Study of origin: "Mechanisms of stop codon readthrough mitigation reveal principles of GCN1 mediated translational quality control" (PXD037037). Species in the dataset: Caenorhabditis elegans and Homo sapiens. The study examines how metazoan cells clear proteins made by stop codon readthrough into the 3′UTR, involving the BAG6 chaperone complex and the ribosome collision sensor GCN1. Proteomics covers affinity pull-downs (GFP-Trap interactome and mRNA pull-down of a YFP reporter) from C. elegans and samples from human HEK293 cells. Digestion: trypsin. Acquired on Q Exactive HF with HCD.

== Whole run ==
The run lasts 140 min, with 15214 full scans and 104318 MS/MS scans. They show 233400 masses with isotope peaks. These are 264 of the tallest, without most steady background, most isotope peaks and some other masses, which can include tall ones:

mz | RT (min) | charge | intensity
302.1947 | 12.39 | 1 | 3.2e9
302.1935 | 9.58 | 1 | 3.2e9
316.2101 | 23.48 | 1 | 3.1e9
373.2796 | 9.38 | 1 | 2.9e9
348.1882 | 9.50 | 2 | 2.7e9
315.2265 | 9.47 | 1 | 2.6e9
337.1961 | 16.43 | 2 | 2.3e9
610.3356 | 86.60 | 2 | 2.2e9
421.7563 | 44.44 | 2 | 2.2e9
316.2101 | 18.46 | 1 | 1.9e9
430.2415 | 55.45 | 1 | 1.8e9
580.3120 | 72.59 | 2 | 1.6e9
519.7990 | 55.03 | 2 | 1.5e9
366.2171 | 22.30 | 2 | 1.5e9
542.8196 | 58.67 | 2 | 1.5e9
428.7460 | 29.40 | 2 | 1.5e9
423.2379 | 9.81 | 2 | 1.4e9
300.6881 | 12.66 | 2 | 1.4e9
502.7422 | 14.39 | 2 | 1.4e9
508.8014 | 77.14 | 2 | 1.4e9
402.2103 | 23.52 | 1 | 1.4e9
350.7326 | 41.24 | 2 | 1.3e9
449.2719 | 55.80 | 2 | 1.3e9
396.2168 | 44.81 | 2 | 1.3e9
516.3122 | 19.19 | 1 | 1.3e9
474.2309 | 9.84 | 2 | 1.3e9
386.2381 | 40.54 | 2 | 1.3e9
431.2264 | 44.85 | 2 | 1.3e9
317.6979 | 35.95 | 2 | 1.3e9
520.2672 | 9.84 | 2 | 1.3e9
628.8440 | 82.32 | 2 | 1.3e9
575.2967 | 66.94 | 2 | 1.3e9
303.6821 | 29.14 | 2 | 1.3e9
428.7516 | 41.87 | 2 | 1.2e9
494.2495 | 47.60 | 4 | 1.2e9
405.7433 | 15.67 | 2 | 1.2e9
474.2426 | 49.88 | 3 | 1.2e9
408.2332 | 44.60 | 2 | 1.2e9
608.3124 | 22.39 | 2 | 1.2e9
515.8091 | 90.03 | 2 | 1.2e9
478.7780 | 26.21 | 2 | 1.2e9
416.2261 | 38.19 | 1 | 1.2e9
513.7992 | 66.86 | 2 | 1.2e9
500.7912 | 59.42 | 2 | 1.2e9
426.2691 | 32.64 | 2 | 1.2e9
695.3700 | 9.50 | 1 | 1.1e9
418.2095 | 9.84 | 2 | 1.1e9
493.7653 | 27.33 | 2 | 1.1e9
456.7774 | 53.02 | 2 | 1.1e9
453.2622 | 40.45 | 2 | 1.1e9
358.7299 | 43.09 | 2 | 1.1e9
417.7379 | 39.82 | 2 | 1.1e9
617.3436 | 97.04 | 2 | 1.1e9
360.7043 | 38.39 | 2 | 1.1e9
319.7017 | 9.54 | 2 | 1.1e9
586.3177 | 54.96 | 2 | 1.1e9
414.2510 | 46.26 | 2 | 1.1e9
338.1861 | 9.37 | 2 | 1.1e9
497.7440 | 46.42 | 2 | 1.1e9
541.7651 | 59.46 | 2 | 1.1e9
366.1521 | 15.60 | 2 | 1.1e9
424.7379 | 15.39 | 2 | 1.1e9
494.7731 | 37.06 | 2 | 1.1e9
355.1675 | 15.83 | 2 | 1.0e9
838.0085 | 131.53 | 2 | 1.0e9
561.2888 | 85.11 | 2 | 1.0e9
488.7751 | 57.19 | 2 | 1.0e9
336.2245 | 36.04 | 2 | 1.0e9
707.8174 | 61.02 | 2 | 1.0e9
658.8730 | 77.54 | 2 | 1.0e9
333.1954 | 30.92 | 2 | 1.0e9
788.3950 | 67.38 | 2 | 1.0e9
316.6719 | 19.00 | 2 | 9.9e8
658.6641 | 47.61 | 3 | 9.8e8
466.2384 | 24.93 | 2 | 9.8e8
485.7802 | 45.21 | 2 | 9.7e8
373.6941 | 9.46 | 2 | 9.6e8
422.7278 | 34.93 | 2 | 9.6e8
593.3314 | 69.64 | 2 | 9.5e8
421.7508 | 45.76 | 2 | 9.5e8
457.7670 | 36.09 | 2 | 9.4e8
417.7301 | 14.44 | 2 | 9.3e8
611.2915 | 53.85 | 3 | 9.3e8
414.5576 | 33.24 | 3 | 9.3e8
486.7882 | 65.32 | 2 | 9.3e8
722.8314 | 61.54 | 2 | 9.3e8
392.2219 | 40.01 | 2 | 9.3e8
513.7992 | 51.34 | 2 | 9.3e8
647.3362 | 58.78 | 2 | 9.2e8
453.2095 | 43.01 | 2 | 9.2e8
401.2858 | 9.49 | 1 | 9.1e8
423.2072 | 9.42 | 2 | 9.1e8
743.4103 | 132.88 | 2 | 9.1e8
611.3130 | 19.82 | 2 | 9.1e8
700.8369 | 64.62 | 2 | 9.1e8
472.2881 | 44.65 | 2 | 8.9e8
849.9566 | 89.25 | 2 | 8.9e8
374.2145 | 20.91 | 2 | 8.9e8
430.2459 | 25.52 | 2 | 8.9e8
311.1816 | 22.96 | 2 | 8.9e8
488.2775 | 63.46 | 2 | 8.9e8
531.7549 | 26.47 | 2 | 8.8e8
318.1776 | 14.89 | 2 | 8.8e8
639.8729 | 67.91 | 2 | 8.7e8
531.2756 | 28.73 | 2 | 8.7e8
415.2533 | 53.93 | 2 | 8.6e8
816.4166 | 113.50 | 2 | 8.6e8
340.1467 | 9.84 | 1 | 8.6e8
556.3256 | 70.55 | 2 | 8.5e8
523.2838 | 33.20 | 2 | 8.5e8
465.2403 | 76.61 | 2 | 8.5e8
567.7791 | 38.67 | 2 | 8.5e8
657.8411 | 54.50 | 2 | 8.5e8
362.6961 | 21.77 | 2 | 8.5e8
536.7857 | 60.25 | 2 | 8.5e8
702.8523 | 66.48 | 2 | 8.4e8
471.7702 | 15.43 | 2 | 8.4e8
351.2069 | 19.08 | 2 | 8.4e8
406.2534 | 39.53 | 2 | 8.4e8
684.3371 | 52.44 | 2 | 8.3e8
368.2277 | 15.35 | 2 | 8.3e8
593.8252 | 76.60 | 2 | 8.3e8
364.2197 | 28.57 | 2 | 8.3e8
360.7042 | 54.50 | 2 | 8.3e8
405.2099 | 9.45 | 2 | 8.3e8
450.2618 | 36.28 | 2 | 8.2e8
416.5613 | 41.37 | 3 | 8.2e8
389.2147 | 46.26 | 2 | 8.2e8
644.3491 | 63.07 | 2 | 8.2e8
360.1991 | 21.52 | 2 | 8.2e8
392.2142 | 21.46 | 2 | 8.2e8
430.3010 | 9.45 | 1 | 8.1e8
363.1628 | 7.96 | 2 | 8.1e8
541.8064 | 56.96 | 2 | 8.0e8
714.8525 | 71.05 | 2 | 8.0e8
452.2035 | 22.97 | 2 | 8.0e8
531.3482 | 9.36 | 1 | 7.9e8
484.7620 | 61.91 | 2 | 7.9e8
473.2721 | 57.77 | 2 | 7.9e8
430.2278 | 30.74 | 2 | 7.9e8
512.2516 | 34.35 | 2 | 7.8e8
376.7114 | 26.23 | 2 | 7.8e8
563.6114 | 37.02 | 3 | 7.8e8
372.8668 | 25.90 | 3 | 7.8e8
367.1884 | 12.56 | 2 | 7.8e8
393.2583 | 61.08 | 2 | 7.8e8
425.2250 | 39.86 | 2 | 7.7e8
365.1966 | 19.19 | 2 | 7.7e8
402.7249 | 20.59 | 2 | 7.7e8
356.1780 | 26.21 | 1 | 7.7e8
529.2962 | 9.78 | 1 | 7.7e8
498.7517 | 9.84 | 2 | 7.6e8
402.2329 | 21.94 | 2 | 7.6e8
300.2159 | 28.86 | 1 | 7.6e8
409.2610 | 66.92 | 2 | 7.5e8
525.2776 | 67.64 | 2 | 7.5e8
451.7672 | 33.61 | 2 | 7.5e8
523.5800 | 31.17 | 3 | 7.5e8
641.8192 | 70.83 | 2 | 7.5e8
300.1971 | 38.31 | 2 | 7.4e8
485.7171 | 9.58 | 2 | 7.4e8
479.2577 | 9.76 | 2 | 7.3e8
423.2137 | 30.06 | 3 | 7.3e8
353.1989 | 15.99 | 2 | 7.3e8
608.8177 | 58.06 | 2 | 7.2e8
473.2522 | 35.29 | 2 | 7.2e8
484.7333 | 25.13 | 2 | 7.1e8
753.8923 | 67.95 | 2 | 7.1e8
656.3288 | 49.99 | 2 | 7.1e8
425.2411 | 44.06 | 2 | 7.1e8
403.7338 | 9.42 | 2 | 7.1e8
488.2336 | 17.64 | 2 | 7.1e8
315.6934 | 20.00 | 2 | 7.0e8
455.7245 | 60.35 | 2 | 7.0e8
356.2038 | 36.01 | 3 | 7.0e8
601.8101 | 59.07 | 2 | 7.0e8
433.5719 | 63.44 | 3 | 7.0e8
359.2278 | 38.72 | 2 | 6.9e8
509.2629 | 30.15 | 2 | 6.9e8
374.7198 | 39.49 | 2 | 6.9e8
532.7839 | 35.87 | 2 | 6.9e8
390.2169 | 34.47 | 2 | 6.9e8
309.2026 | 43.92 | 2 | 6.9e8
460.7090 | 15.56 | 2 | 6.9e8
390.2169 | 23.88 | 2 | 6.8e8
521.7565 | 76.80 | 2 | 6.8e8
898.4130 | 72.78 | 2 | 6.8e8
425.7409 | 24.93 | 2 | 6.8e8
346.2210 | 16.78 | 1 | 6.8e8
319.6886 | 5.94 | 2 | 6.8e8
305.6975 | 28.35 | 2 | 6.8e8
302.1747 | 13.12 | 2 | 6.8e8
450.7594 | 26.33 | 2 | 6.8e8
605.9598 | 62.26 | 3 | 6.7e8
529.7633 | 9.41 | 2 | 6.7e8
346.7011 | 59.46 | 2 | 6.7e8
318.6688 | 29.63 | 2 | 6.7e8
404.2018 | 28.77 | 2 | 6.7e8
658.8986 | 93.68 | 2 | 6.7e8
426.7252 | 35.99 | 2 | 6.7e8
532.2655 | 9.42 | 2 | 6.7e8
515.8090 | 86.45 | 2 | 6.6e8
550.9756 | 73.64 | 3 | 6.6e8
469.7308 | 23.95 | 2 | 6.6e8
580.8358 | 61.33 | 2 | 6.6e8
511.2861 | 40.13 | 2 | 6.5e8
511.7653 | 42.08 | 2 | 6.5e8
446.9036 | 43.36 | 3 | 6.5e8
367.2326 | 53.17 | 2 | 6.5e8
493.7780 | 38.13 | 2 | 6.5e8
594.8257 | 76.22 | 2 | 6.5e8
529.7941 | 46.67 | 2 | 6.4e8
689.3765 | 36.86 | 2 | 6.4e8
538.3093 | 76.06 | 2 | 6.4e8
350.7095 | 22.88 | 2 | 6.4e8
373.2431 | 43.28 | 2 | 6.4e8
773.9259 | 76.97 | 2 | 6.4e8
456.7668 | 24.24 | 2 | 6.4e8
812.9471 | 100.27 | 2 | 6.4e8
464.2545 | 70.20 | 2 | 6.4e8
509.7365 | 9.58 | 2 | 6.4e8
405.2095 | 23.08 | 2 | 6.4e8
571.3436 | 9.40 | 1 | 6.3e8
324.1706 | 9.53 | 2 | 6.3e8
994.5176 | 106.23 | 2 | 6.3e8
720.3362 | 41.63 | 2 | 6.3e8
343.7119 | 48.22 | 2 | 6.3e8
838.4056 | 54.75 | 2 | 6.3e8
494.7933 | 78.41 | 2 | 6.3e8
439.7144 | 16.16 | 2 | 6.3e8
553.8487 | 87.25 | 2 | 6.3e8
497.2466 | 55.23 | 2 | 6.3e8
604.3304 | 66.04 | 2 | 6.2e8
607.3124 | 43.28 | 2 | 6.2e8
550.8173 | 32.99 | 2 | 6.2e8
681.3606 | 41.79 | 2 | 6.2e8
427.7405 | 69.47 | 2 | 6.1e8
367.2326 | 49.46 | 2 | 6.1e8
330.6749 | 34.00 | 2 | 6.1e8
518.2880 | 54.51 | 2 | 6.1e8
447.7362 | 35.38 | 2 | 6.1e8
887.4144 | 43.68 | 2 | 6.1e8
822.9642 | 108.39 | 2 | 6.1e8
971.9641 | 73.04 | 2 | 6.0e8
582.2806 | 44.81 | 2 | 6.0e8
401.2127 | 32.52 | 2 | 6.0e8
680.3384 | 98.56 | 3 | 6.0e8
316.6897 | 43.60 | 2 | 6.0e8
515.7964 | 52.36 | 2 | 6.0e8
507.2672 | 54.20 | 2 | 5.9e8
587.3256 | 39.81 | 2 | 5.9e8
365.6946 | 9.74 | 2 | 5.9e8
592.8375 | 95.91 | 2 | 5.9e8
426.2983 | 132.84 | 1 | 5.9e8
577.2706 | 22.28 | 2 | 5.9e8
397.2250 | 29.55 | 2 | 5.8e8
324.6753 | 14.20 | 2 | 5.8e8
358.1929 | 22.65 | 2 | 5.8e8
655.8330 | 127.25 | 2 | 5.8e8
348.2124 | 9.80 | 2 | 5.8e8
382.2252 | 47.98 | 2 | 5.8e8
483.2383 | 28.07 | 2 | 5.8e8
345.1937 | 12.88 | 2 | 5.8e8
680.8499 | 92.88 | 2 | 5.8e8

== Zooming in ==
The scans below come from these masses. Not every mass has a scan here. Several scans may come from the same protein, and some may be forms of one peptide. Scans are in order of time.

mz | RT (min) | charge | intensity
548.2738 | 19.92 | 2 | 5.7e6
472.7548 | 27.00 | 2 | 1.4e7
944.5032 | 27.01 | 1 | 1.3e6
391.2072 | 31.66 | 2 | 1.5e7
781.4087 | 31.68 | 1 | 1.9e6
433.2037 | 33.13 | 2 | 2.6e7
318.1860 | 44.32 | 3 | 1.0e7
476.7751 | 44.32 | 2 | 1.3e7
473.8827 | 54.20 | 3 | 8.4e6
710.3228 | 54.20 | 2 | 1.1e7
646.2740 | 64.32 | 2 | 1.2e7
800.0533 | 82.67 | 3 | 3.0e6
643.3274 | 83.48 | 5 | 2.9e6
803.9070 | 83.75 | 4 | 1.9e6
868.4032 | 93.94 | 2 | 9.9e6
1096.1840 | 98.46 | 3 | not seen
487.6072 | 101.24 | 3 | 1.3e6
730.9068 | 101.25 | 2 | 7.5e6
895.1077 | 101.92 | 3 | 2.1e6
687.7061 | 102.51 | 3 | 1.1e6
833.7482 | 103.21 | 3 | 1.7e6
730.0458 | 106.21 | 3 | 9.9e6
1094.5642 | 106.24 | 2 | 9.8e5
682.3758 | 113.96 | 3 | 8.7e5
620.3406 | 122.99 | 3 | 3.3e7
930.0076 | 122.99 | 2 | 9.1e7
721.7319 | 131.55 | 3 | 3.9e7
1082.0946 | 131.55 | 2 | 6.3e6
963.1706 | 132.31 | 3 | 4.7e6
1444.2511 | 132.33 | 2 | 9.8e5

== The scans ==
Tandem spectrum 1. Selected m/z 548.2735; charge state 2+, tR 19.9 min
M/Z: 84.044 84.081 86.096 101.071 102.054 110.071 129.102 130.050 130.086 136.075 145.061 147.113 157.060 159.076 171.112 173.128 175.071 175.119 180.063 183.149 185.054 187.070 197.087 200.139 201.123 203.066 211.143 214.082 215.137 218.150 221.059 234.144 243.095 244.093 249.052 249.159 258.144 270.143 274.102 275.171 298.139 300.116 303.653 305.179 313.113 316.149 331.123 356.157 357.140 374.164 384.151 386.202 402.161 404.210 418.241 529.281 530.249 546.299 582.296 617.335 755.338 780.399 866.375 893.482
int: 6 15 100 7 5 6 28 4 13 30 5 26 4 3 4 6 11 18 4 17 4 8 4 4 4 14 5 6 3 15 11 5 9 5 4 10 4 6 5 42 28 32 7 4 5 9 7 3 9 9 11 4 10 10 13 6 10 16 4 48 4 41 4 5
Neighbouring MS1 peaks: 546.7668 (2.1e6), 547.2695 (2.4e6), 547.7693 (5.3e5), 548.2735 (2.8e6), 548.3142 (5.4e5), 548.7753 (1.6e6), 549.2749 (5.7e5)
Putative peptide: DSLYAQGK(cm)R, 75%
Peak labels: 84.044 is imm. Q-NH3, 86.096 is imm. L/I, 101.071 is imm. Q, 136.075 is imm. Y, 173.128 is int(SL-CO), 175.071 is a2, 175.119 is y1, 185.054 is b2-H2O, 201.123 is int(SL), 203.066 is b2, 298.139 is b3-H2O, 316.149 is b3, 418.241 is y3, 546.299 is y4, 617.335 is y5, 780.399 is y6, 893.482 is y7

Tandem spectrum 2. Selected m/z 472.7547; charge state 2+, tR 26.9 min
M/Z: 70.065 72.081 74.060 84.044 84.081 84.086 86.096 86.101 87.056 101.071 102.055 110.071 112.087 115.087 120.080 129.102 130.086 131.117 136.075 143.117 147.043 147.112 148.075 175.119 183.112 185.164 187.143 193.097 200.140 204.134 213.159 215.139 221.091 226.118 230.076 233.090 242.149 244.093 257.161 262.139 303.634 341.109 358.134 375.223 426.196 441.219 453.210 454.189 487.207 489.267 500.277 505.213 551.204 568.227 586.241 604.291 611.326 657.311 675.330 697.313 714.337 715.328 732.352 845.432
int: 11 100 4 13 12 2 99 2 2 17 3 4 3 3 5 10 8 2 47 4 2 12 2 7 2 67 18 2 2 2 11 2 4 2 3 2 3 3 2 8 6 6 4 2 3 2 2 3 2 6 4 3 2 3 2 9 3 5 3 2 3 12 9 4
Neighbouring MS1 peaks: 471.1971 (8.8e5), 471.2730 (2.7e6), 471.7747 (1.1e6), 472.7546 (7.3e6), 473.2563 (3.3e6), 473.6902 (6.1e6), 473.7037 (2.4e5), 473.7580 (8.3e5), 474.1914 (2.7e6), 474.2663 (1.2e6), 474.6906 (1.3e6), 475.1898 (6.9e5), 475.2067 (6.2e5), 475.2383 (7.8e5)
Putative peptide: VLQDNLDK, 99%
Peak labels: 72.081 is imm. V, 84.044 is imm. Q-NH3, 84.081 is imm. K-NH3, 86.096 is imm. L/I, 87.056 is imm. N, 101.071 is imm. Q, 129.102 is y1-H2O, 130.086 is y1-NH3, 147.112 is y1, 185.164 is a2, 213.159 is b2, 230.076 is int(DN), 242.149 is int(LQ), 244.093 is int(QD), 262.139 is y2, 358.134 is int(QDN), 375.223 is y3, 489.267 is y4, 604.291 is y5, 714.337 is y6-H2O, 715.328 is y6-NH3, 732.352 is y6, 845.432 is y7

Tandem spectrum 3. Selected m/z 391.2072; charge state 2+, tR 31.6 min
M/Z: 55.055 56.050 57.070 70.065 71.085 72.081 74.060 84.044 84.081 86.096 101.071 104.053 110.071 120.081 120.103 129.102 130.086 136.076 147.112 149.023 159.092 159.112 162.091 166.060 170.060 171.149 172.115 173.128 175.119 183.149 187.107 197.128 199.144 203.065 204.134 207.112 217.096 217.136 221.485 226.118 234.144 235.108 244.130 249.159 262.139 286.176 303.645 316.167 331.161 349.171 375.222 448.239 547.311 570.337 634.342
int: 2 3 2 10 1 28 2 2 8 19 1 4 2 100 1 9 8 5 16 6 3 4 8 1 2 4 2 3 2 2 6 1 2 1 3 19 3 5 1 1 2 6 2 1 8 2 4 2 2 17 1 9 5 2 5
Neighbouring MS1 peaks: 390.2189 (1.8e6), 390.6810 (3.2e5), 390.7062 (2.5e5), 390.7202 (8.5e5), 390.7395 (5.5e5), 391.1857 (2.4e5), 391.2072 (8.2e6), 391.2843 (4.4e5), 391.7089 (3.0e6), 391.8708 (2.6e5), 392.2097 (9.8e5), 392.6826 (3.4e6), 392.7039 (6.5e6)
Putative peptide: FSVVSDK, 99%
Peak labels: 72.081 is imm. V, 84.081 is imm. K-NH3, 120.081 is imm. F, 129.102 is y1-H2O, 130.086 is y1-NH3, 147.112 is y1, 159.112 is int(SV-CO), 171.149 is int(VV-CO), 187.107 is int(SV), 199.144 is int(VV), 203.065 is int(SD), 207.112 is a2, 217.096 is b2-H2O, 235.108 is b2, 244.130 is y2-H2O, 262.139 is y2, 286.176 is int(SVV), 316.167 is b3-H2O, 331.161 is y3-H2O, 349.171 is y3, 448.239 is y4, 547.311 is y5, 634.342 is y6

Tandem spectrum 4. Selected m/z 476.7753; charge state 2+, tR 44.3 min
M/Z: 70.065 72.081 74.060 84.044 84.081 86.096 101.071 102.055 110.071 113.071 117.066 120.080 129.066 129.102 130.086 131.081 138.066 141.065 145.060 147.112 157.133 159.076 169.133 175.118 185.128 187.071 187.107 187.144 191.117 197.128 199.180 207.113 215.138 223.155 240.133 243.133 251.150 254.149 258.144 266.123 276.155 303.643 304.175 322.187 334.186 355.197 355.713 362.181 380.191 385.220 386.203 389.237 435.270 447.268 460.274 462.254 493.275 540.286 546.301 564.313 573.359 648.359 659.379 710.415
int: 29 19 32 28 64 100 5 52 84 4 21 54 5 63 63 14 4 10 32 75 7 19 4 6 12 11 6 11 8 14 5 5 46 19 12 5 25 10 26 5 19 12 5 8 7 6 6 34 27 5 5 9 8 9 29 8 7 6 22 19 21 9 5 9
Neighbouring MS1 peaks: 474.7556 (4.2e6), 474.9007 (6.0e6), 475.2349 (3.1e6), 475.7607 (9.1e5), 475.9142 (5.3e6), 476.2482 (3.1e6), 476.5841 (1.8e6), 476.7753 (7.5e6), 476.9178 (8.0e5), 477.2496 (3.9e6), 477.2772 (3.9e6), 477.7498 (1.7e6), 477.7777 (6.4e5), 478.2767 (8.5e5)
Putative peptide: ELHIALEK, 99%
Peak labels: 84.044 is imm. E-H2O, 84.081 is imm. K-NH3, 86.096 is imm. L/I, 102.055 is a1, 110.071 is imm. H, 129.102 is y1-H2O, 130.086 is y1-NH3, 147.112 is y1, 157.133 is int(IA-CO), 185.128 is int(IA), 215.138 is a2, 223.155 is int(LH-CO), 243.133 is b2, 251.150 is int(LH), 258.144 is y2-H2O, 276.155 is y2, 322.187 is int(HIA), 355.713 is y6++, 362.181 is b3-H2O, 380.191 is b3, 389.237 is y3, 435.270 is int(LHIA), 460.274 is y4, 493.275 is b4, 546.301 is b5-H2O, 564.313 is b5, 573.359 is y5, 659.379 is b6-H2O, 710.415 is y6

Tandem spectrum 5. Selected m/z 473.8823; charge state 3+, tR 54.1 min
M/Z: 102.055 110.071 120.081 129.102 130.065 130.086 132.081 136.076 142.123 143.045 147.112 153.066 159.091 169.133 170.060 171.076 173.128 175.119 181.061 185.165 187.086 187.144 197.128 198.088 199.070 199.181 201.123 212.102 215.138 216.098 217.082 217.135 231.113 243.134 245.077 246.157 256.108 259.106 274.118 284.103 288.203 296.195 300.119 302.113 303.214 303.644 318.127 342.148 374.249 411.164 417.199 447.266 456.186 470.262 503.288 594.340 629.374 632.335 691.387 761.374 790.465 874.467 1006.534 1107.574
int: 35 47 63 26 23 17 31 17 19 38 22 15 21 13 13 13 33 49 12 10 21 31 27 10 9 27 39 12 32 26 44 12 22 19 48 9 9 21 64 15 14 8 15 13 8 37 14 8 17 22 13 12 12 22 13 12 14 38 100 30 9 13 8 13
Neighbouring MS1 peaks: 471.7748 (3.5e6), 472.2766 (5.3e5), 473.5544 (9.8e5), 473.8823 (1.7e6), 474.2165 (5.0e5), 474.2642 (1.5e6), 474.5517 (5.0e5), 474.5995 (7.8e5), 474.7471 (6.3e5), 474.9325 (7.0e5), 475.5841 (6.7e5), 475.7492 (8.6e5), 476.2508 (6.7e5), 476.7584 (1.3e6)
Putative peptide: DWDELEEEARK, 99%
Peak labels: 102.055 is imm. E, 129.102 is y1-H2O, 130.086 is y1-NH3, 147.112 is y1, 159.091 is imm. W, 274.118 is a2, 284.103 is b2-H2O, 302.113 is b2, 303.214 is y2, 374.249 is y3, 503.288 is y4, 632.335 is y5, 761.374 is y6, 874.467 is y7

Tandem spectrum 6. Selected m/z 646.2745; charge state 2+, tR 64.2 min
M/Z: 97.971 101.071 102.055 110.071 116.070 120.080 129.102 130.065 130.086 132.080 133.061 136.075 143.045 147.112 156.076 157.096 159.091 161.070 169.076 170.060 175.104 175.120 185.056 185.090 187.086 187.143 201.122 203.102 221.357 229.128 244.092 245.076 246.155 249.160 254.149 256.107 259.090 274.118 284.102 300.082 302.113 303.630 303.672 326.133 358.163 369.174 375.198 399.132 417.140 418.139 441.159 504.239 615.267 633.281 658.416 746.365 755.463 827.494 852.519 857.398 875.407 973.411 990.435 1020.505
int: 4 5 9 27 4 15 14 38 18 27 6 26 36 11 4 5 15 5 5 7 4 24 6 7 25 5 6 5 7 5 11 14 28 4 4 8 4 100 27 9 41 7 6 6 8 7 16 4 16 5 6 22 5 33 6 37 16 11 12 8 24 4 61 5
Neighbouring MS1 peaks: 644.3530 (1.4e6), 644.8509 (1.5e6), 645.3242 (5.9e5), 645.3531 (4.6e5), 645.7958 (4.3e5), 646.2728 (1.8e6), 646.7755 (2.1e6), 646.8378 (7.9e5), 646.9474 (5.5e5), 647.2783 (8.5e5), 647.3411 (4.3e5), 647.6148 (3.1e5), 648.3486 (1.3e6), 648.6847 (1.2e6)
Relative to scan 5, the neutral mass is about 128.09 Da lighter. Shared peaks include that scan's b2. Shifted by that mass: that scan's y2 to 175.120 (y1 here), y3 to 246.155 (y2 here), y4 to 375.198 (y3 here), y5 to 504.239 (y4 here), y6 to 633.281 (y5 here).
Putative peptide: DWDELEEEAR, 99%
Peak labels: 102.055 is imm. E, 159.091 is imm. W, 175.120 is y1, 229.128 is y2-NH3, 245.076 is int(DE), 246.155 is y2, 259.090 is int(EE), 274.118 is a2, 284.102 is b2-H2O, 302.113 is b2, 375.198 is y3, 399.132 is b3-H2O, 417.140 is b3, 504.239 is y4, 615.267 is y5-H2O, 633.281 is y5, 746.365 is y6, 857.398 is y7-H2O, 875.407 is y7, 973.411 is y8-NH3, 990.435 is y8

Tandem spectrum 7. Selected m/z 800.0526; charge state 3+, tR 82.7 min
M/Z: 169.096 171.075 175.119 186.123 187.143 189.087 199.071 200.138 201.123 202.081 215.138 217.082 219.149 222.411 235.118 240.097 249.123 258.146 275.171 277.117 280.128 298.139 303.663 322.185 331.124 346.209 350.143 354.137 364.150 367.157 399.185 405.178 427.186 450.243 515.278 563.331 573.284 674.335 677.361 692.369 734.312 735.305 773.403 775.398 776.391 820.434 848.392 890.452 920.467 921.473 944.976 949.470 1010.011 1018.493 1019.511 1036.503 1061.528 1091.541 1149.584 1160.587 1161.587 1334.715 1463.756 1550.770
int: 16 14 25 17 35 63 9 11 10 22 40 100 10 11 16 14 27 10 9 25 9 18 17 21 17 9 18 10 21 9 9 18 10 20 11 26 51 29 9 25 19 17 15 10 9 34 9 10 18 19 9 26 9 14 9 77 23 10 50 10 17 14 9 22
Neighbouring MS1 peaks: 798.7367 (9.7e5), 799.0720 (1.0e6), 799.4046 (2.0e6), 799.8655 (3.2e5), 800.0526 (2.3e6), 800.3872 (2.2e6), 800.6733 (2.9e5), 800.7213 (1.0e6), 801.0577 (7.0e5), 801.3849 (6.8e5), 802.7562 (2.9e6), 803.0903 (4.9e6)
Putative peptide: SEFEQNLSEK(cam)LSEQELQFR, 90%
Peak labels: 175.119 is y1, 189.087 is a2, 199.071 is b2-H2O, 201.123 is int(LS), 217.082 is b2, 249.123 is int(EF-CO), 277.117 is int(EF), 322.185 is y2, 364.150 is b3, 405.178 is int(FEQ), 450.243 is y3, 515.278 is int(LSEK(cam)), 563.331 is y4, 692.369 is y5, 735.305 is b6, 820.434 is y6, 848.392 is b7, 944.976 is y15-NH3++, 949.470 is y7, 1018.493 is y8-H2O, 1036.503 is y8, 1091.541 is y17++, 1149.584 is y9, 1334.715 is y10, 1463.756 is y11, 1550.770 is y12

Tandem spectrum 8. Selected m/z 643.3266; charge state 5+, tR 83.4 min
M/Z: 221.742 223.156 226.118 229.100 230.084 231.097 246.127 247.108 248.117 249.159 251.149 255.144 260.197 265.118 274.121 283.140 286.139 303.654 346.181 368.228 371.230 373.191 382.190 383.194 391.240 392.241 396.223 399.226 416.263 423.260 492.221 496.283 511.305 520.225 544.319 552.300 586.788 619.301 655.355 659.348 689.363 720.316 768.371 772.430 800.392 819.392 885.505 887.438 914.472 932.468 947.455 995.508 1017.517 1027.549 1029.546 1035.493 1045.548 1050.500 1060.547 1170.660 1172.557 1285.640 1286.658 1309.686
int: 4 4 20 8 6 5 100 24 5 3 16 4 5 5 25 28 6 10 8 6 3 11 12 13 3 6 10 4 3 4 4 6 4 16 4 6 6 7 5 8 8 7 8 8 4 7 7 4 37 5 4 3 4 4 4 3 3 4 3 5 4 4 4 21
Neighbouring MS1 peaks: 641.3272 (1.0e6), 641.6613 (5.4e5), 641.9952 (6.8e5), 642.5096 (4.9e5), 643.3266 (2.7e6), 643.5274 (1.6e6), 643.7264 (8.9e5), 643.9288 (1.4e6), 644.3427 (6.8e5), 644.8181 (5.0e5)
Putative peptide: C(cam)IVM(ox)VPQWGTHQTVHLPGQLPQHEYLK, 90%
Peak labels: 223.156 is int(HL-CO), 226.118 is int(PQ), 246.127 is a2, 251.149 is int(HL), 260.197 is y2, 274.121 is b2, 283.140 is int(PGQ), 346.181 is int(VM(ox)V), 373.191 is b3, 396.223 is int(LPGQ), 423.260 is y3, 492.221 is int(PQHE), 520.225 is b4, 552.300 is y4, 619.301 is b5, 655.355 is y11++, 689.363 is y5, 768.371 is int(PQHEYL), 800.392 is y6-NH3, 914.472 is y7, 1027.549 is y8, 1309.686 is y11
Likely co-fragmented peptide: IDGLLIDQIQR [z=2] - 286.139 is b3, 399.226 is b4, 416.263 is y3, 544.319 is y4, 659.348 is y5, 772.430 is y6

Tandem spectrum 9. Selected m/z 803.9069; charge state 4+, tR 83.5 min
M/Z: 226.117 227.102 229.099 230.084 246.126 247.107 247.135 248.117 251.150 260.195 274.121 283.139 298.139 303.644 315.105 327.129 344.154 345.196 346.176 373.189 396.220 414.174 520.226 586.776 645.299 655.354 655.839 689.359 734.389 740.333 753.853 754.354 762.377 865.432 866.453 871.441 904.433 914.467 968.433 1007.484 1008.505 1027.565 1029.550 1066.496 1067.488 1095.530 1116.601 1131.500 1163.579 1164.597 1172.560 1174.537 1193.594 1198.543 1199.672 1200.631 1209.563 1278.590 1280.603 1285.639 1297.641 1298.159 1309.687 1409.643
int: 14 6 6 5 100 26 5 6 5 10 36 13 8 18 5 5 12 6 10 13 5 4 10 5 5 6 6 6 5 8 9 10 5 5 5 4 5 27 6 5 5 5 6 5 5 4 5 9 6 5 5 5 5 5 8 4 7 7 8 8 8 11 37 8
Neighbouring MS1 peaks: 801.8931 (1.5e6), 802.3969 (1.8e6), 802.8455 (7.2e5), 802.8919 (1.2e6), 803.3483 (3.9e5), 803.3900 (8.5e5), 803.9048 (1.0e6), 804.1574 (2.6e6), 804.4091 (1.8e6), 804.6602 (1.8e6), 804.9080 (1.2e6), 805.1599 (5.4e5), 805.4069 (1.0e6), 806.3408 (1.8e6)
Same neutral mass as scan 8, in a different charge state and at about the same time. Recurring here: scan 8's b3, b4, y2, y5, y7, y8, y11 and y11++.
Putative peptide: C(cam)IVM(ox)VPQWGTHQTVHLPGQLPQHEYLK, 90%
Peak labels: 226.117 is int(PQ), 246.126 is a2, 247.107 is int(VM(ox)), 251.150 is int(HL), 260.195 is y2, 274.121 is b2, 283.139 is int(PGQ), 345.196 is a3, 346.176 is int(VM(ox)V), 373.189 is b3, 396.220 is int(LPGQ), 520.226 is b4, 655.354 is y11++, 689.359 is y5, 865.432 is y22+++, 914.467 is y7, 1027.565 is y8, 1309.687 is y11

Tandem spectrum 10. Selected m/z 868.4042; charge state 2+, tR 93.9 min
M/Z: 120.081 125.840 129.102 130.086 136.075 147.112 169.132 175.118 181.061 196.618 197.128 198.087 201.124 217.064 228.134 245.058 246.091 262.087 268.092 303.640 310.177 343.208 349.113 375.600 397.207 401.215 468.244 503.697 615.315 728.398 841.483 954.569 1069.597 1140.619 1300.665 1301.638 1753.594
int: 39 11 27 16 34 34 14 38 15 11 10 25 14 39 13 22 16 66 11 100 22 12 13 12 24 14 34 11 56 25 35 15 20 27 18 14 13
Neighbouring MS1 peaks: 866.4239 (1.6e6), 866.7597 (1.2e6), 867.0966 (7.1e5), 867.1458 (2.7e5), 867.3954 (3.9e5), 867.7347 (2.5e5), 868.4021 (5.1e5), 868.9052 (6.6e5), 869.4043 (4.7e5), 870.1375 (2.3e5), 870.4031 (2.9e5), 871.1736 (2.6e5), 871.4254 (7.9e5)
Putative peptide: M(ox)NSSC(cam)ADILLFASYK, 99%
Peak labels: 120.081 is imm. F, 129.102 is y1-H2O, 130.086 is y1-NH3, 136.075 is imm. Y, 147.112 is y1, 198.087 is b2-CH4SO, 245.058 is b2-NH3, 262.087 is b2, 310.177 is y2, 349.113 is b3, 397.207 is y3, 468.244 is y4, 615.315 is y5, 728.398 is y6, 841.483 is y7, 954.569 is y8, 1069.597 is y9, 1140.619 is y10, 1300.665 is y11

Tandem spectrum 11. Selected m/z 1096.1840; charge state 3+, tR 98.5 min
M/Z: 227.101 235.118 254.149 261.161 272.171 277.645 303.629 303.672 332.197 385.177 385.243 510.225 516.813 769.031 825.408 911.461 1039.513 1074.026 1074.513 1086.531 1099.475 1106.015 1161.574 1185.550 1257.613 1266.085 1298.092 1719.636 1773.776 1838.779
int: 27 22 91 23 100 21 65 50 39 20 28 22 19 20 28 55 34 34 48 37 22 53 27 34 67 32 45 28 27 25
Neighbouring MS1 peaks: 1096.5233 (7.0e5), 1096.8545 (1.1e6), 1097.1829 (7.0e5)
Putative peptide: GTLIGYSPEGTPLYNFM(ox)GDAFQHSSQSIPR, 60%
Peak labels: 227.101 is int(PE), 254.149 is b3-H2O, 272.171 is y2, 385.243 is b4, 911.461 is y8, 1039.513 is y9, 1106.015 is y19++, 1257.613 is y11, 1266.085 is y23-CH4SO++, 1298.092 is y23++

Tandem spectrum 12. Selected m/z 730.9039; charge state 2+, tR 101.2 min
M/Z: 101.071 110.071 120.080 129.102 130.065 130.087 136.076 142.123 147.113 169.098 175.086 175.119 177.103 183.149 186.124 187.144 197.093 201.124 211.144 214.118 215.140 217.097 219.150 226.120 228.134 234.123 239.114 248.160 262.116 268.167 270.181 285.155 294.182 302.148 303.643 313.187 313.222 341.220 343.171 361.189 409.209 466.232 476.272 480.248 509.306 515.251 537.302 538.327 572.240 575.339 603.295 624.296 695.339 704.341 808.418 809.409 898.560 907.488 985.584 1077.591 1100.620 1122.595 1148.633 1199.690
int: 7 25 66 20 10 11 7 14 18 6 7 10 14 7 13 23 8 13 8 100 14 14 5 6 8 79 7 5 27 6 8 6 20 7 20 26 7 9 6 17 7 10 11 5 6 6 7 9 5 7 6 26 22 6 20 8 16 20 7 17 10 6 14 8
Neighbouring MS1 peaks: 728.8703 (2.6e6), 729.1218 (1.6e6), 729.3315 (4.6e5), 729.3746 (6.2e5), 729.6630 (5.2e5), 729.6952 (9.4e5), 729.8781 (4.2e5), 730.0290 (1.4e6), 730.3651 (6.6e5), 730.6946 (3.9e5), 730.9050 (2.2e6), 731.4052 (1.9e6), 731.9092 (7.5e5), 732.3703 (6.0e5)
Putative peptide: VNVAGLVLAGSADFK, 99%
Peak labels: 120.080 is imm. F, 129.102 is y1-H2O, 130.087 is y1-NH3, 147.113 is y1, 186.124 is a2, 197.093 is b2-NH3, 214.118 is b2, 228.134 is int(VAG), 270.181 is int(GLV), 285.155 is int(NVA), 294.182 is y2, 313.187 is b3, 341.220 is int(VAGL), 409.209 is y3, 480.248 is y4, 537.302 is b6-NH3, 624.296 is y6, 695.339 is y7, 808.418 is y8, 907.488 is y9, 1077.591 is y11, 1148.633 is y12

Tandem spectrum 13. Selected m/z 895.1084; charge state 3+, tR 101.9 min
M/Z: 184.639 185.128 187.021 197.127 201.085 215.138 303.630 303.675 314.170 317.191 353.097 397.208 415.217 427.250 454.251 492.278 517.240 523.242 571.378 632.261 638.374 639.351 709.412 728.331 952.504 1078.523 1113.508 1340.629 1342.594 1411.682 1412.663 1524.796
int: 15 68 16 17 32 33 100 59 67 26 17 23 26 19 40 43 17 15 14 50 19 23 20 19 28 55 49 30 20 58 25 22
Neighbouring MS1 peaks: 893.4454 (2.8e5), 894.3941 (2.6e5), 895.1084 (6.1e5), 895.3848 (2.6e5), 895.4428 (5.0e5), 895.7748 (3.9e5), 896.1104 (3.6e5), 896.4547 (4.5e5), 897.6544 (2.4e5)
Putative peptide: LAELTPGFSGADIANIC(cam)N(deam)EAALHAAR, 80%; alternatively LAELTPGFSGADIAN(deam)IC(cam)NEAALHAAR, 10%
The peaks do not settle the modification site.
Peak labels under the best match: 185.128 is b2, 197.127 is int(LT-H2O), 201.085 is int(AE), 215.138 is int(LT), 314.170 is b3, 317.191 is y3, 415.217 is int(AELT), 427.250 is b4, 454.251 is y4, 517.240 is int(PGFSGA), 638.374 is y6, 709.412 is y7, 1078.523 is y21++, 1113.508 is y10, 1340.629 is y12, 1411.682 is y13

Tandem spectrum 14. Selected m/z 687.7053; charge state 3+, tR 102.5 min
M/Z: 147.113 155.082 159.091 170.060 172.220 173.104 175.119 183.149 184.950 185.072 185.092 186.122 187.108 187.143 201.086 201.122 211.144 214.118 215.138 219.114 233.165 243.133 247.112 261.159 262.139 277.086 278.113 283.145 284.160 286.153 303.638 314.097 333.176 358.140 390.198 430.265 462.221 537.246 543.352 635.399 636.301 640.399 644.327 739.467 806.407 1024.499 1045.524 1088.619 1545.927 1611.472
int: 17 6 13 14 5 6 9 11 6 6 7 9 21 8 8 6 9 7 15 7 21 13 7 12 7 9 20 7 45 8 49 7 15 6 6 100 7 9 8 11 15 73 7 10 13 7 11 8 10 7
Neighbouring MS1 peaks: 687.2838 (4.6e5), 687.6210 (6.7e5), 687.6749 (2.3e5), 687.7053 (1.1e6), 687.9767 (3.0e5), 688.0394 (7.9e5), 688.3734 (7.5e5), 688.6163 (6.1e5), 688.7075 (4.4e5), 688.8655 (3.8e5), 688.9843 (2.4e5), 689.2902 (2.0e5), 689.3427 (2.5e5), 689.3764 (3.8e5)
Putative peptide: LFEM(ox)VLGPAAYNVPLPK(cm)K, 70%
Peak labels: 147.113 is y1, 155.082 is int(GP), 183.149 is int(PL-CO), 186.122 is int(NV-CO), 211.144 is int(PL), 214.118 is int(NV), 233.165 is a2, 261.159 is b2, 277.086 is int(EM(ox)), 278.113 is int(YN), 284.160 is int(PK(cm)), 390.198 is b3, 430.265 is y3, 543.352 is y4, 636.301 is b5, 640.399 is y5, 739.467 is y6, 806.407 is b7, 1045.524 is b10

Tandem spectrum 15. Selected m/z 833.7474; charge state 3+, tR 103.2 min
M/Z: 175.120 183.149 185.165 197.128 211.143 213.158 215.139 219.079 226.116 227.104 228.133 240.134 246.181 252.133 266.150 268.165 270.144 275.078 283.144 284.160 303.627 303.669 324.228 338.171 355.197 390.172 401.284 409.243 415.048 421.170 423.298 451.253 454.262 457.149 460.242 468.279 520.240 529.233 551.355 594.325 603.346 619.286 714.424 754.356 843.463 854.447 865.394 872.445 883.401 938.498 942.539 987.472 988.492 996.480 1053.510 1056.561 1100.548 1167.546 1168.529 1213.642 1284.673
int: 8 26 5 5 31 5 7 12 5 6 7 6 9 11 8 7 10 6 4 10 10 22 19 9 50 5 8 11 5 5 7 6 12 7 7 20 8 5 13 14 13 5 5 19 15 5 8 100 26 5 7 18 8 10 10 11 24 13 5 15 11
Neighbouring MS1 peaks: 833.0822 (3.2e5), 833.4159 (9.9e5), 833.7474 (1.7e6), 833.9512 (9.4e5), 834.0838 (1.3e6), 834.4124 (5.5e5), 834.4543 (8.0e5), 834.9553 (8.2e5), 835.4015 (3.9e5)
Putative peptide: PLIVQYEVNFQNGIEC(cam)GGAYVK isolated at M+1, 90%
Peak labels: 183.149 is a2, 211.143 is b2, 246.181 is y2, 324.228 is b3, 409.243 is y3, 421.170 is int(QYE), 423.298 is b4, 520.240 is int(VQYE), 551.355 is b5, 594.325 is y6, 714.424 is b6, 754.356 is y7, 843.463 is b7, 865.394 is y8-H2O, 883.401 is y8, 942.539 is b8, 996.480 is y9, 1053.510 is y10, 1056.561 is b9, 1167.546 is y11

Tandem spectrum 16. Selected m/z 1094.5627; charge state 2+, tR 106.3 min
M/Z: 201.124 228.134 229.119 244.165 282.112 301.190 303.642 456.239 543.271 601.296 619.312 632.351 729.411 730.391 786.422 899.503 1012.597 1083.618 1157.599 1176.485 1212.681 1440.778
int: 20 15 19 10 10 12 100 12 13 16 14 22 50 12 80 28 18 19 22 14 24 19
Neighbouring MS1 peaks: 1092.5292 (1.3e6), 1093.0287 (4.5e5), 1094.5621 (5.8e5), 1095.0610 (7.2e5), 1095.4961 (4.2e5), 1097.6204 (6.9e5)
Putative peptide: EVINYEDIEALIGPPPHGPK, 99%
Peak labels: 201.124 is a2, 228.134 is int(IN), 229.119 is b2, 244.165 is y2, 301.190 is y3, 456.239 is b4, 601.296 is b5-H2O, 619.312 is b5, 632.351 is y6, 729.411 is y7, 786.422 is y8, 899.503 is y9, 1012.597 is y10, 1083.618 is y11, 1212.681 is y12, 1440.778 is y14

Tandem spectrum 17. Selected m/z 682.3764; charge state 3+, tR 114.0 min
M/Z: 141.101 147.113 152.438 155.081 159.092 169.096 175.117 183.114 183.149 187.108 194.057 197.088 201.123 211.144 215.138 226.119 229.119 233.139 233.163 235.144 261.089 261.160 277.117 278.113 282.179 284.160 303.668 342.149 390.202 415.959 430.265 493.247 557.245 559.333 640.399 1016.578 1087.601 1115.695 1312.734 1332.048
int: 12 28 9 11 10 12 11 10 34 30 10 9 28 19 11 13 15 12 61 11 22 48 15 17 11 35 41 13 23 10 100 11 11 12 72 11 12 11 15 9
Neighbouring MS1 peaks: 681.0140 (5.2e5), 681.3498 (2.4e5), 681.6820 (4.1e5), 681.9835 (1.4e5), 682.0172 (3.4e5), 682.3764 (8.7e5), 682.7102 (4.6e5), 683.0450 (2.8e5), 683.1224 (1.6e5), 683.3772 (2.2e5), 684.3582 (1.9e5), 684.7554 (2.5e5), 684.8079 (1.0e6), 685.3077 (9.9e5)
Putative peptide: LFEMVLGPAAYNVPLPK(cm)K, 40%
Peak labels: 141.101 is int(PA-CO), 147.113 is y1, 155.081 is int(GP), 169.096 is int(PA), 183.149 is int(PL-CO), 211.144 is int(PL), 226.119 is int(GPA), 233.163 is a2, 261.089 is int(EM), 261.160 is b2, 277.117 is int(FE), 278.113 is int(YN), 284.160 is int(PK(cm)), 390.202 is b3, 430.265 is y3, 640.399 is y5, 1016.578 is y8, 1087.601 is y9, 1312.734 is y12

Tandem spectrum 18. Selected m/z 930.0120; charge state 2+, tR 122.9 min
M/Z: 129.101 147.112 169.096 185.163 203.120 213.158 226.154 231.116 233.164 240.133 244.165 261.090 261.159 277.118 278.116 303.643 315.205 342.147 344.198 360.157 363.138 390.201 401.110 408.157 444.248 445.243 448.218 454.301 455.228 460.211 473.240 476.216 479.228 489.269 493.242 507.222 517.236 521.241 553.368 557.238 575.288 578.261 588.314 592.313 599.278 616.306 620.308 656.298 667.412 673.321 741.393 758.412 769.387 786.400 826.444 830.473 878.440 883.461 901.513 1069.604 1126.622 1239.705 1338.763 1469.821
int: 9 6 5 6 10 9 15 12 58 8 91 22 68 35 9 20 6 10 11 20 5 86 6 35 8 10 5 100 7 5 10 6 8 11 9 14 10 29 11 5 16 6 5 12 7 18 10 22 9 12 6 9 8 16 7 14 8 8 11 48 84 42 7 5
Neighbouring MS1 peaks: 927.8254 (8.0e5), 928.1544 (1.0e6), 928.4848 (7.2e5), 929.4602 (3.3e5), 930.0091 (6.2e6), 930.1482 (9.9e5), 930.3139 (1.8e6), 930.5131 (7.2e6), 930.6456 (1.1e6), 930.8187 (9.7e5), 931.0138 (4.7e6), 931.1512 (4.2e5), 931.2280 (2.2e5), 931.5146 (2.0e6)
Putative peptide: LFEMVLGPAAYNVPLPK, 99%
Peak labels: 129.101 is y1-H2O, 147.112 is y1, 169.096 is int(PA), 185.163 is int(VL-CO), 203.120 is int(MV-CO), 213.158 is int(VL), 226.154 is y2-H2O, 231.116 is int(MV), 233.164 is a2, 240.133 is int(PAA), 244.165 is y2, 261.090 is int(EM), 261.159 is b2, 277.118 is int(FE), 342.147 is int(EMV-H2O), 344.198 is int(MVL), 360.157 is int(EMV), 390.201 is b3, 408.157 is int(FEM), 448.218 is int(AYNV), 454.301 is y4, 473.240 is int(EMVL), 507.222 is int(FEMV), 517.236 is int(PAAYN), 521.241 is b4, 553.368 is y5, 592.313 is a5, 616.306 is int(PAAYNV), 620.308 is b5, 667.412 is y6, 830.473 is y7, 901.513 is y8, 1069.604 is y10, 1126.622 is y11, 1239.705 is y12, 1338.763 is y13, 1469.821 is y14

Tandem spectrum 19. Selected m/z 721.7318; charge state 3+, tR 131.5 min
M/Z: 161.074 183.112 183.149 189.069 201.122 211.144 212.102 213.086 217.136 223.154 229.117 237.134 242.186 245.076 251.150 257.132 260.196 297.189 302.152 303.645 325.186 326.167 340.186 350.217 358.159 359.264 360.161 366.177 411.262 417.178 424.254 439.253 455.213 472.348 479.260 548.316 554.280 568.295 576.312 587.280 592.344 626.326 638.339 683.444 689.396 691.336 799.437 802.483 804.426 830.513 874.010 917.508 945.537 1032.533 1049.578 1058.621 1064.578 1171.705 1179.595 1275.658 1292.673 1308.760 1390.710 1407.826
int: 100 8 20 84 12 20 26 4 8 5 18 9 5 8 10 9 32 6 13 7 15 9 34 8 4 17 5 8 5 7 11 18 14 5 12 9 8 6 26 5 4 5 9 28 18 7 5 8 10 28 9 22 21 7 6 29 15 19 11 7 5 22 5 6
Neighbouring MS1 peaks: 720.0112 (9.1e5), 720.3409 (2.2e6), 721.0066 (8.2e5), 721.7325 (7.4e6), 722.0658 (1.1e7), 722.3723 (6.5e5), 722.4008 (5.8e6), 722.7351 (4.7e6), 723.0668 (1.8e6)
Putative peptide: GMLDPLEVHLLDFPNIVIK, 99%
Peak labels: 161.074 is a2, 183.149 is int(PL-CO), 189.069 is b2, 201.122 is int(LD-CO), 211.144 is int(PL), 212.102 is int(PN), 213.086 is int(DP), 223.154 is int(HL-CO), 229.117 is int(LD), 237.134 is int(VH), 242.186 is y2-H2O, 251.150 is int(HL), 260.196 is y2, 302.152 is b3, 325.186 is int(PNI), 326.167 is int(LDP), 340.186 is int(PLE), 350.217 is int(VHL), 359.264 is y3, 360.161 is int(MLD), 366.177 is int(EVH), 417.178 is b4, 424.254 is int(PNIV), 439.253 is int(LDPL), 455.213 is int(DPLE), 472.348 is y4, 479.260 is int(LEVH), 576.312 is int(PLEVH), 683.444 is y6, 689.396 is int(PLEVHL), 830.513 is y7, 874.010 is y15++, 945.537 is y8, 1058.621 is y9, 1171.705 is y10, 1308.760 is y11, 1407.826 is y12

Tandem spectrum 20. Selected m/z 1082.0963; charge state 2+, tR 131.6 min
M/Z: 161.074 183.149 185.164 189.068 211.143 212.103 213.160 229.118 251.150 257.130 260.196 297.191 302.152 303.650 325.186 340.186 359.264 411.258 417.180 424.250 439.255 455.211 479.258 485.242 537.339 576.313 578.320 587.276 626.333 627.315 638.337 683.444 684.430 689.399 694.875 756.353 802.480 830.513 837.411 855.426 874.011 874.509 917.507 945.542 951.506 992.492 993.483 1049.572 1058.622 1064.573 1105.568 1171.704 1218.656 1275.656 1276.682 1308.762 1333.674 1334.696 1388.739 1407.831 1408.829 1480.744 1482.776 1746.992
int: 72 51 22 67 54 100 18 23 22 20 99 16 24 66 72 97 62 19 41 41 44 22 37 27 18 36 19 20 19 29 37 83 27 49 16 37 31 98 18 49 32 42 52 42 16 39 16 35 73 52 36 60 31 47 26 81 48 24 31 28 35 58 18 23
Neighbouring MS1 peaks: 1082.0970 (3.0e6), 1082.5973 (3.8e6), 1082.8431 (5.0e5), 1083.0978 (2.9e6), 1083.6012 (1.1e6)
The same neutral mass as scan 19, at another charge and at about the same time. The peaks in common include that scan's y6, y7, y8, y9, y10, y11, y12 and y15++.
Putative peptide: GMLDPLEVHLLDFPNIVIK, 99%
Peak labels: 161.074 is a2, 183.149 is int(PL-CO), 185.164 is int(IV-CO), 189.068 is b2, 211.143 is int(PL), 212.103 is int(PN), 213.160 is int(IV), 229.118 is int(LD), 251.150 is int(HL), 260.196 is y2, 302.152 is b3, 325.186 is int(PNI), 340.186 is int(PLE), 359.264 is y3, 417.180 is b4, 439.255 is int(LDPL), 455.211 is int(DPLE), 479.258 is int(LEVH), 537.339 is int(PNIVI), 576.313 is int(PLEVH), 627.315 is b6, 683.444 is y6, 689.399 is int(PLEVHL), 756.353 is b7, 830.513 is y7, 837.411 is b8-H2O, 855.426 is b8, 874.011 is y15++, 874.509 is y15++ isotope, 945.542 is y8, 992.492 is b9, 1058.622 is y9, 1105.568 is b10, 1171.704 is y10, 1218.656 is b11, 1308.762 is y11, 1333.674 is b12, 1407.831 is y12, 1408.829 is y12 isotope, 1480.744 is b13

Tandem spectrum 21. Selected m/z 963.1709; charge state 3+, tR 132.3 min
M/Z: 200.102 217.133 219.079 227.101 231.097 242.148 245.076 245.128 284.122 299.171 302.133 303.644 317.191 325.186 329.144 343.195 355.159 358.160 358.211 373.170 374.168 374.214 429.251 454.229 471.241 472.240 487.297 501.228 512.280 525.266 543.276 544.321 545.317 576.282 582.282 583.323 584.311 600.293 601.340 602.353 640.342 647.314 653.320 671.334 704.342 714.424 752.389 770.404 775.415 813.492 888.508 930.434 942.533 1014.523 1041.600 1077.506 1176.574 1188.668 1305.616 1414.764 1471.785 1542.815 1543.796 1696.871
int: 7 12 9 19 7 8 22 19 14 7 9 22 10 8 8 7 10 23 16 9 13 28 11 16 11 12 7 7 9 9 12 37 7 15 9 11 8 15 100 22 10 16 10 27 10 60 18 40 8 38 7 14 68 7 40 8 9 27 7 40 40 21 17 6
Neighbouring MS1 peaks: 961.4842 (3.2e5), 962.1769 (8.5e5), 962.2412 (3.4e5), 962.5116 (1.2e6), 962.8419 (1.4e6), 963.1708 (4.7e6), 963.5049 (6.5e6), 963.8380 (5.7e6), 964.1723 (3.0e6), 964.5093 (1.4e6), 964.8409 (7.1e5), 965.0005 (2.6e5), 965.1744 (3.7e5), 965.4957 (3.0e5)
Putative peptide: AVATEAQVPFLAM(ox)AGPEFVEVIGGLGAAR, 99%
Peak labels: 200.102 is int(AQ), 217.133 is int(PF-CO), 219.079 is int(AM(ox)), 227.101 is int(PE), 231.097 is int(TE), 242.148 is b3, 245.128 is int(PF), 284.122 is int(GPE), 299.171 is int(AQV), 302.133 is int(ATE), 317.191 is y3, 325.186 is b4-H2O, 329.144 is int(EAQ), 343.195 is b4, 355.159 is int(AGPE), 358.211 is int(PFL), 373.170 is int(ATEA), 374.168 is int(PEF), 374.214 is y4, 429.251 is int(PFLA), 454.229 is b5-H2O, 472.240 is b5, 487.297 is y5, 525.266 is b6-H2O, 543.276 is b6, 544.321 is y6, 576.282 is int(PFLAM(ox)), 584.311 is y7-NH3, 601.340 is y7, 653.320 is b7-H2O, 671.334 is b7, 714.424 is y8, 752.389 is b8-H2O, 770.404 is b8, 813.492 is y9, 942.533 is y10, 1014.523 is b10, 1041.600 is y11, 1188.668 is y12, 1414.764 is y14, 1471.785 is y15, 1542.815 is y16

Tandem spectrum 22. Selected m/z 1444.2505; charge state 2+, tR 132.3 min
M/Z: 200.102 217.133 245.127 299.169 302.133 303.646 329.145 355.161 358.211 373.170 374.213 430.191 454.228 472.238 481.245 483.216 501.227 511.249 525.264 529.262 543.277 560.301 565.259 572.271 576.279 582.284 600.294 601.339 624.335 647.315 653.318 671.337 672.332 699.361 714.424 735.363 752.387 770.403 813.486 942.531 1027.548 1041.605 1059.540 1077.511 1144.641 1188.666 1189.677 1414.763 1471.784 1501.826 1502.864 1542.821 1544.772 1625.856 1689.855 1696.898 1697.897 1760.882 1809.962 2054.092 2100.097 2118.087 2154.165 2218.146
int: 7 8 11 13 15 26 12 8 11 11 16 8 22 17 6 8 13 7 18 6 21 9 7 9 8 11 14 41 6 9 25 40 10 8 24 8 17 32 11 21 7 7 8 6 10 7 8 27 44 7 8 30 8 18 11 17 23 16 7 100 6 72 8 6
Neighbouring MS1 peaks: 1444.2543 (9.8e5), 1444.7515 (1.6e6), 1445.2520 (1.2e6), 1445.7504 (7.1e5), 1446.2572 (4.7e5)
Same neutral mass as scan 21, at another charge and at about the same time. Recurring here: that scan's y8, y9, y10, y11, y12, y14, y15 and y16.
Putative peptide: AVATEAQVPFLAM(ox)AGPEFVEVIGGLGAAR, 99%
Peak labels: 200.102 is int(AQ), 217.133 is int(PF-CO), 245.127 is int(PF), 299.169 is int(AQV), 302.133 is int(ATE), 329.145 is int(EAQ), 355.161 is int(AGPE), 358.211 is int(PFL), 373.170 is int(ATEA), 374.213 is y4, 430.191 is int(TEAQ), 454.228 is b5-H2O, 472.238 is b5, 525.264 is b6-H2O, 543.277 is b6, 576.279 is int(PFLAM(ox)), 601.339 is y7, 647.315 is int(PFLAM(ox)A), 653.318 is b7-H2O, 671.337 is b7, 714.424 is y8, 752.387 is b8-H2O, 770.403 is b8, 813.486 is y9, 942.531 is y10, 1027.548 is y21-CH4SO++, 1041.605 is y11, 1059.540 is y21++, 1188.666 is y12, 1189.677 is y12 isotope, 1414.763 is y14, 1471.784 is y15, 1542.821 is y16, 1625.856 is y17-CH4SO, 1689.855 is y17, 1696.898 is y18-CH4SO, 1697.897 is y18-CH4SO isotope, 1760.882 is y18, 2054.092 is y21-CH4SO, 2100.097 is y21-H2O, 2118.087 is y21

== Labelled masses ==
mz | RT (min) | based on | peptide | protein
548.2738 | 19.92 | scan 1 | DSLYAQGK(cm)R (uncertain) | RPL36A, if the peptide is right
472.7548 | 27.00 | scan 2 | VLQDNLDK | SPG7
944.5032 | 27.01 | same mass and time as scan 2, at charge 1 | VLQDNLDK | SPG7
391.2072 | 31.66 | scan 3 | FSVVSDK | SUPT16H
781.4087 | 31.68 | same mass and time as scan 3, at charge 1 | FSVVSDK | SUPT16H
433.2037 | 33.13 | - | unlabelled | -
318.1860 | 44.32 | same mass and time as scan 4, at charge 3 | ELHIALEK | SLC30A5
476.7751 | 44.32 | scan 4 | ELHIALEK | SLC30A5
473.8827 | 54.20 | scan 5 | DWDELEEEARK | SUPT16H
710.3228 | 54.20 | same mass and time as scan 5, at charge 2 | DWDELEEEARK | SUPT16H
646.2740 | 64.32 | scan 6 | DWDELEEEAR | SUPT16H
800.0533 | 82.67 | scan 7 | SEFEQNLSEK(cam)LSEQELQFR | IMMT
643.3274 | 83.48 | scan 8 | C(cam)IVM(ox)VPQWGTHQTVHLPGQLPQHEYLK | PRPF8
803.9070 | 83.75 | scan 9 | C(cam)IVM(ox)VPQWGTHQTVHLPGQLPQHEYLK | PRPF8
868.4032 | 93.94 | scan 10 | M(ox)NSSC(cam)ADILLFASYK | PRPF8
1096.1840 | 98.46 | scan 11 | GTLIGYSPEGTPLYNFM(ox)GDAFQHSSQSIPR (uncertain) | SLC30A5, if the peptide is right
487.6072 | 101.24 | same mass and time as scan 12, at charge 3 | VNVAGLVLAGSADFK | ETF1
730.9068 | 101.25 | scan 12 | VNVAGLVLAGSADFK | ETF1
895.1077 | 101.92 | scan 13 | LAELTPGFSGADIANIC(cam)N(deam)EAALHAAR (site uncertain) | SPG7
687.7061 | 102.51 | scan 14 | LFEM(ox)VLGPAAYNVPLPK(cm)K (uncertain) | IMMT, if the peptide is right
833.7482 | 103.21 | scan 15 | PLIVQYEVNFQNGIEC(cam)GGAYVK isolated at M+1 | CANX
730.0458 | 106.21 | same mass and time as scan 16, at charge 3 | EVINYEDIEALIGPPPHGPK | SPG7
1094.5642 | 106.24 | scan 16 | EVINYEDIEALIGPPPHGPK | SPG7
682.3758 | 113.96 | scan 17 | LFEMVLGPAAYNVPLPK(cm)K (only a guess) | IMMT, if the peptide is right
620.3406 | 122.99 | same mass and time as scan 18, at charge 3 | LFEMVLGPAAYNVPLPK | IMMT
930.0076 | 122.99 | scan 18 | LFEMVLGPAAYNVPLPK | IMMT
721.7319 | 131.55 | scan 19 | GMLDPLEVHLLDFPNIVIK | PRPF8
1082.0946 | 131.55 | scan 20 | GMLDPLEVHLLDFPNIVIK | PRPF8
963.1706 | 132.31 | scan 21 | AVATEAQVPFLAM(ox)AGPEFVEVIGGLGAAR | SPG7
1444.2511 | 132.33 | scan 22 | AVATEAQVPFLAM(ox)AGPEFVEVIGGLGAAR | SPG7

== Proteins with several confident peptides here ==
- Scans 2, 13, 16, 21 and 22: 4 peptides of Mitochondrial inner membrane m-AAA protease component paraplegin (SPG7, Q9UQ90, Homo sapiens). These scans cover residues 361-389, 509-534, 717-724 and 736-755 of its 795 residues.
- Scans 3, 5 and 6: 3 peptides of FACT complex subunit SPT16 (SUPT16H, Q9Y5B9, Homo sapiens). These scans cover residues 257-263 and 989-999 of its 1047 residues.
- Scans 7 and 18: 2 peptides of MICOS complex subunit MIC60 (IMMT, Q16891, Homo sapiens). These scans cover residues 85-101 and 507-525 of its 758 residues. Scans 14 and 17 may belong here too.
- Scans 8, 9, 10, 19 and 20: 3 peptides of Pre-mRNA-processing-splicing factor 8 (PRPF8, Q6P2Q9, Homo sapiens). These scans cover residues 1622-1636, 1867-1885 and 2144-2170 of its 2335 residues.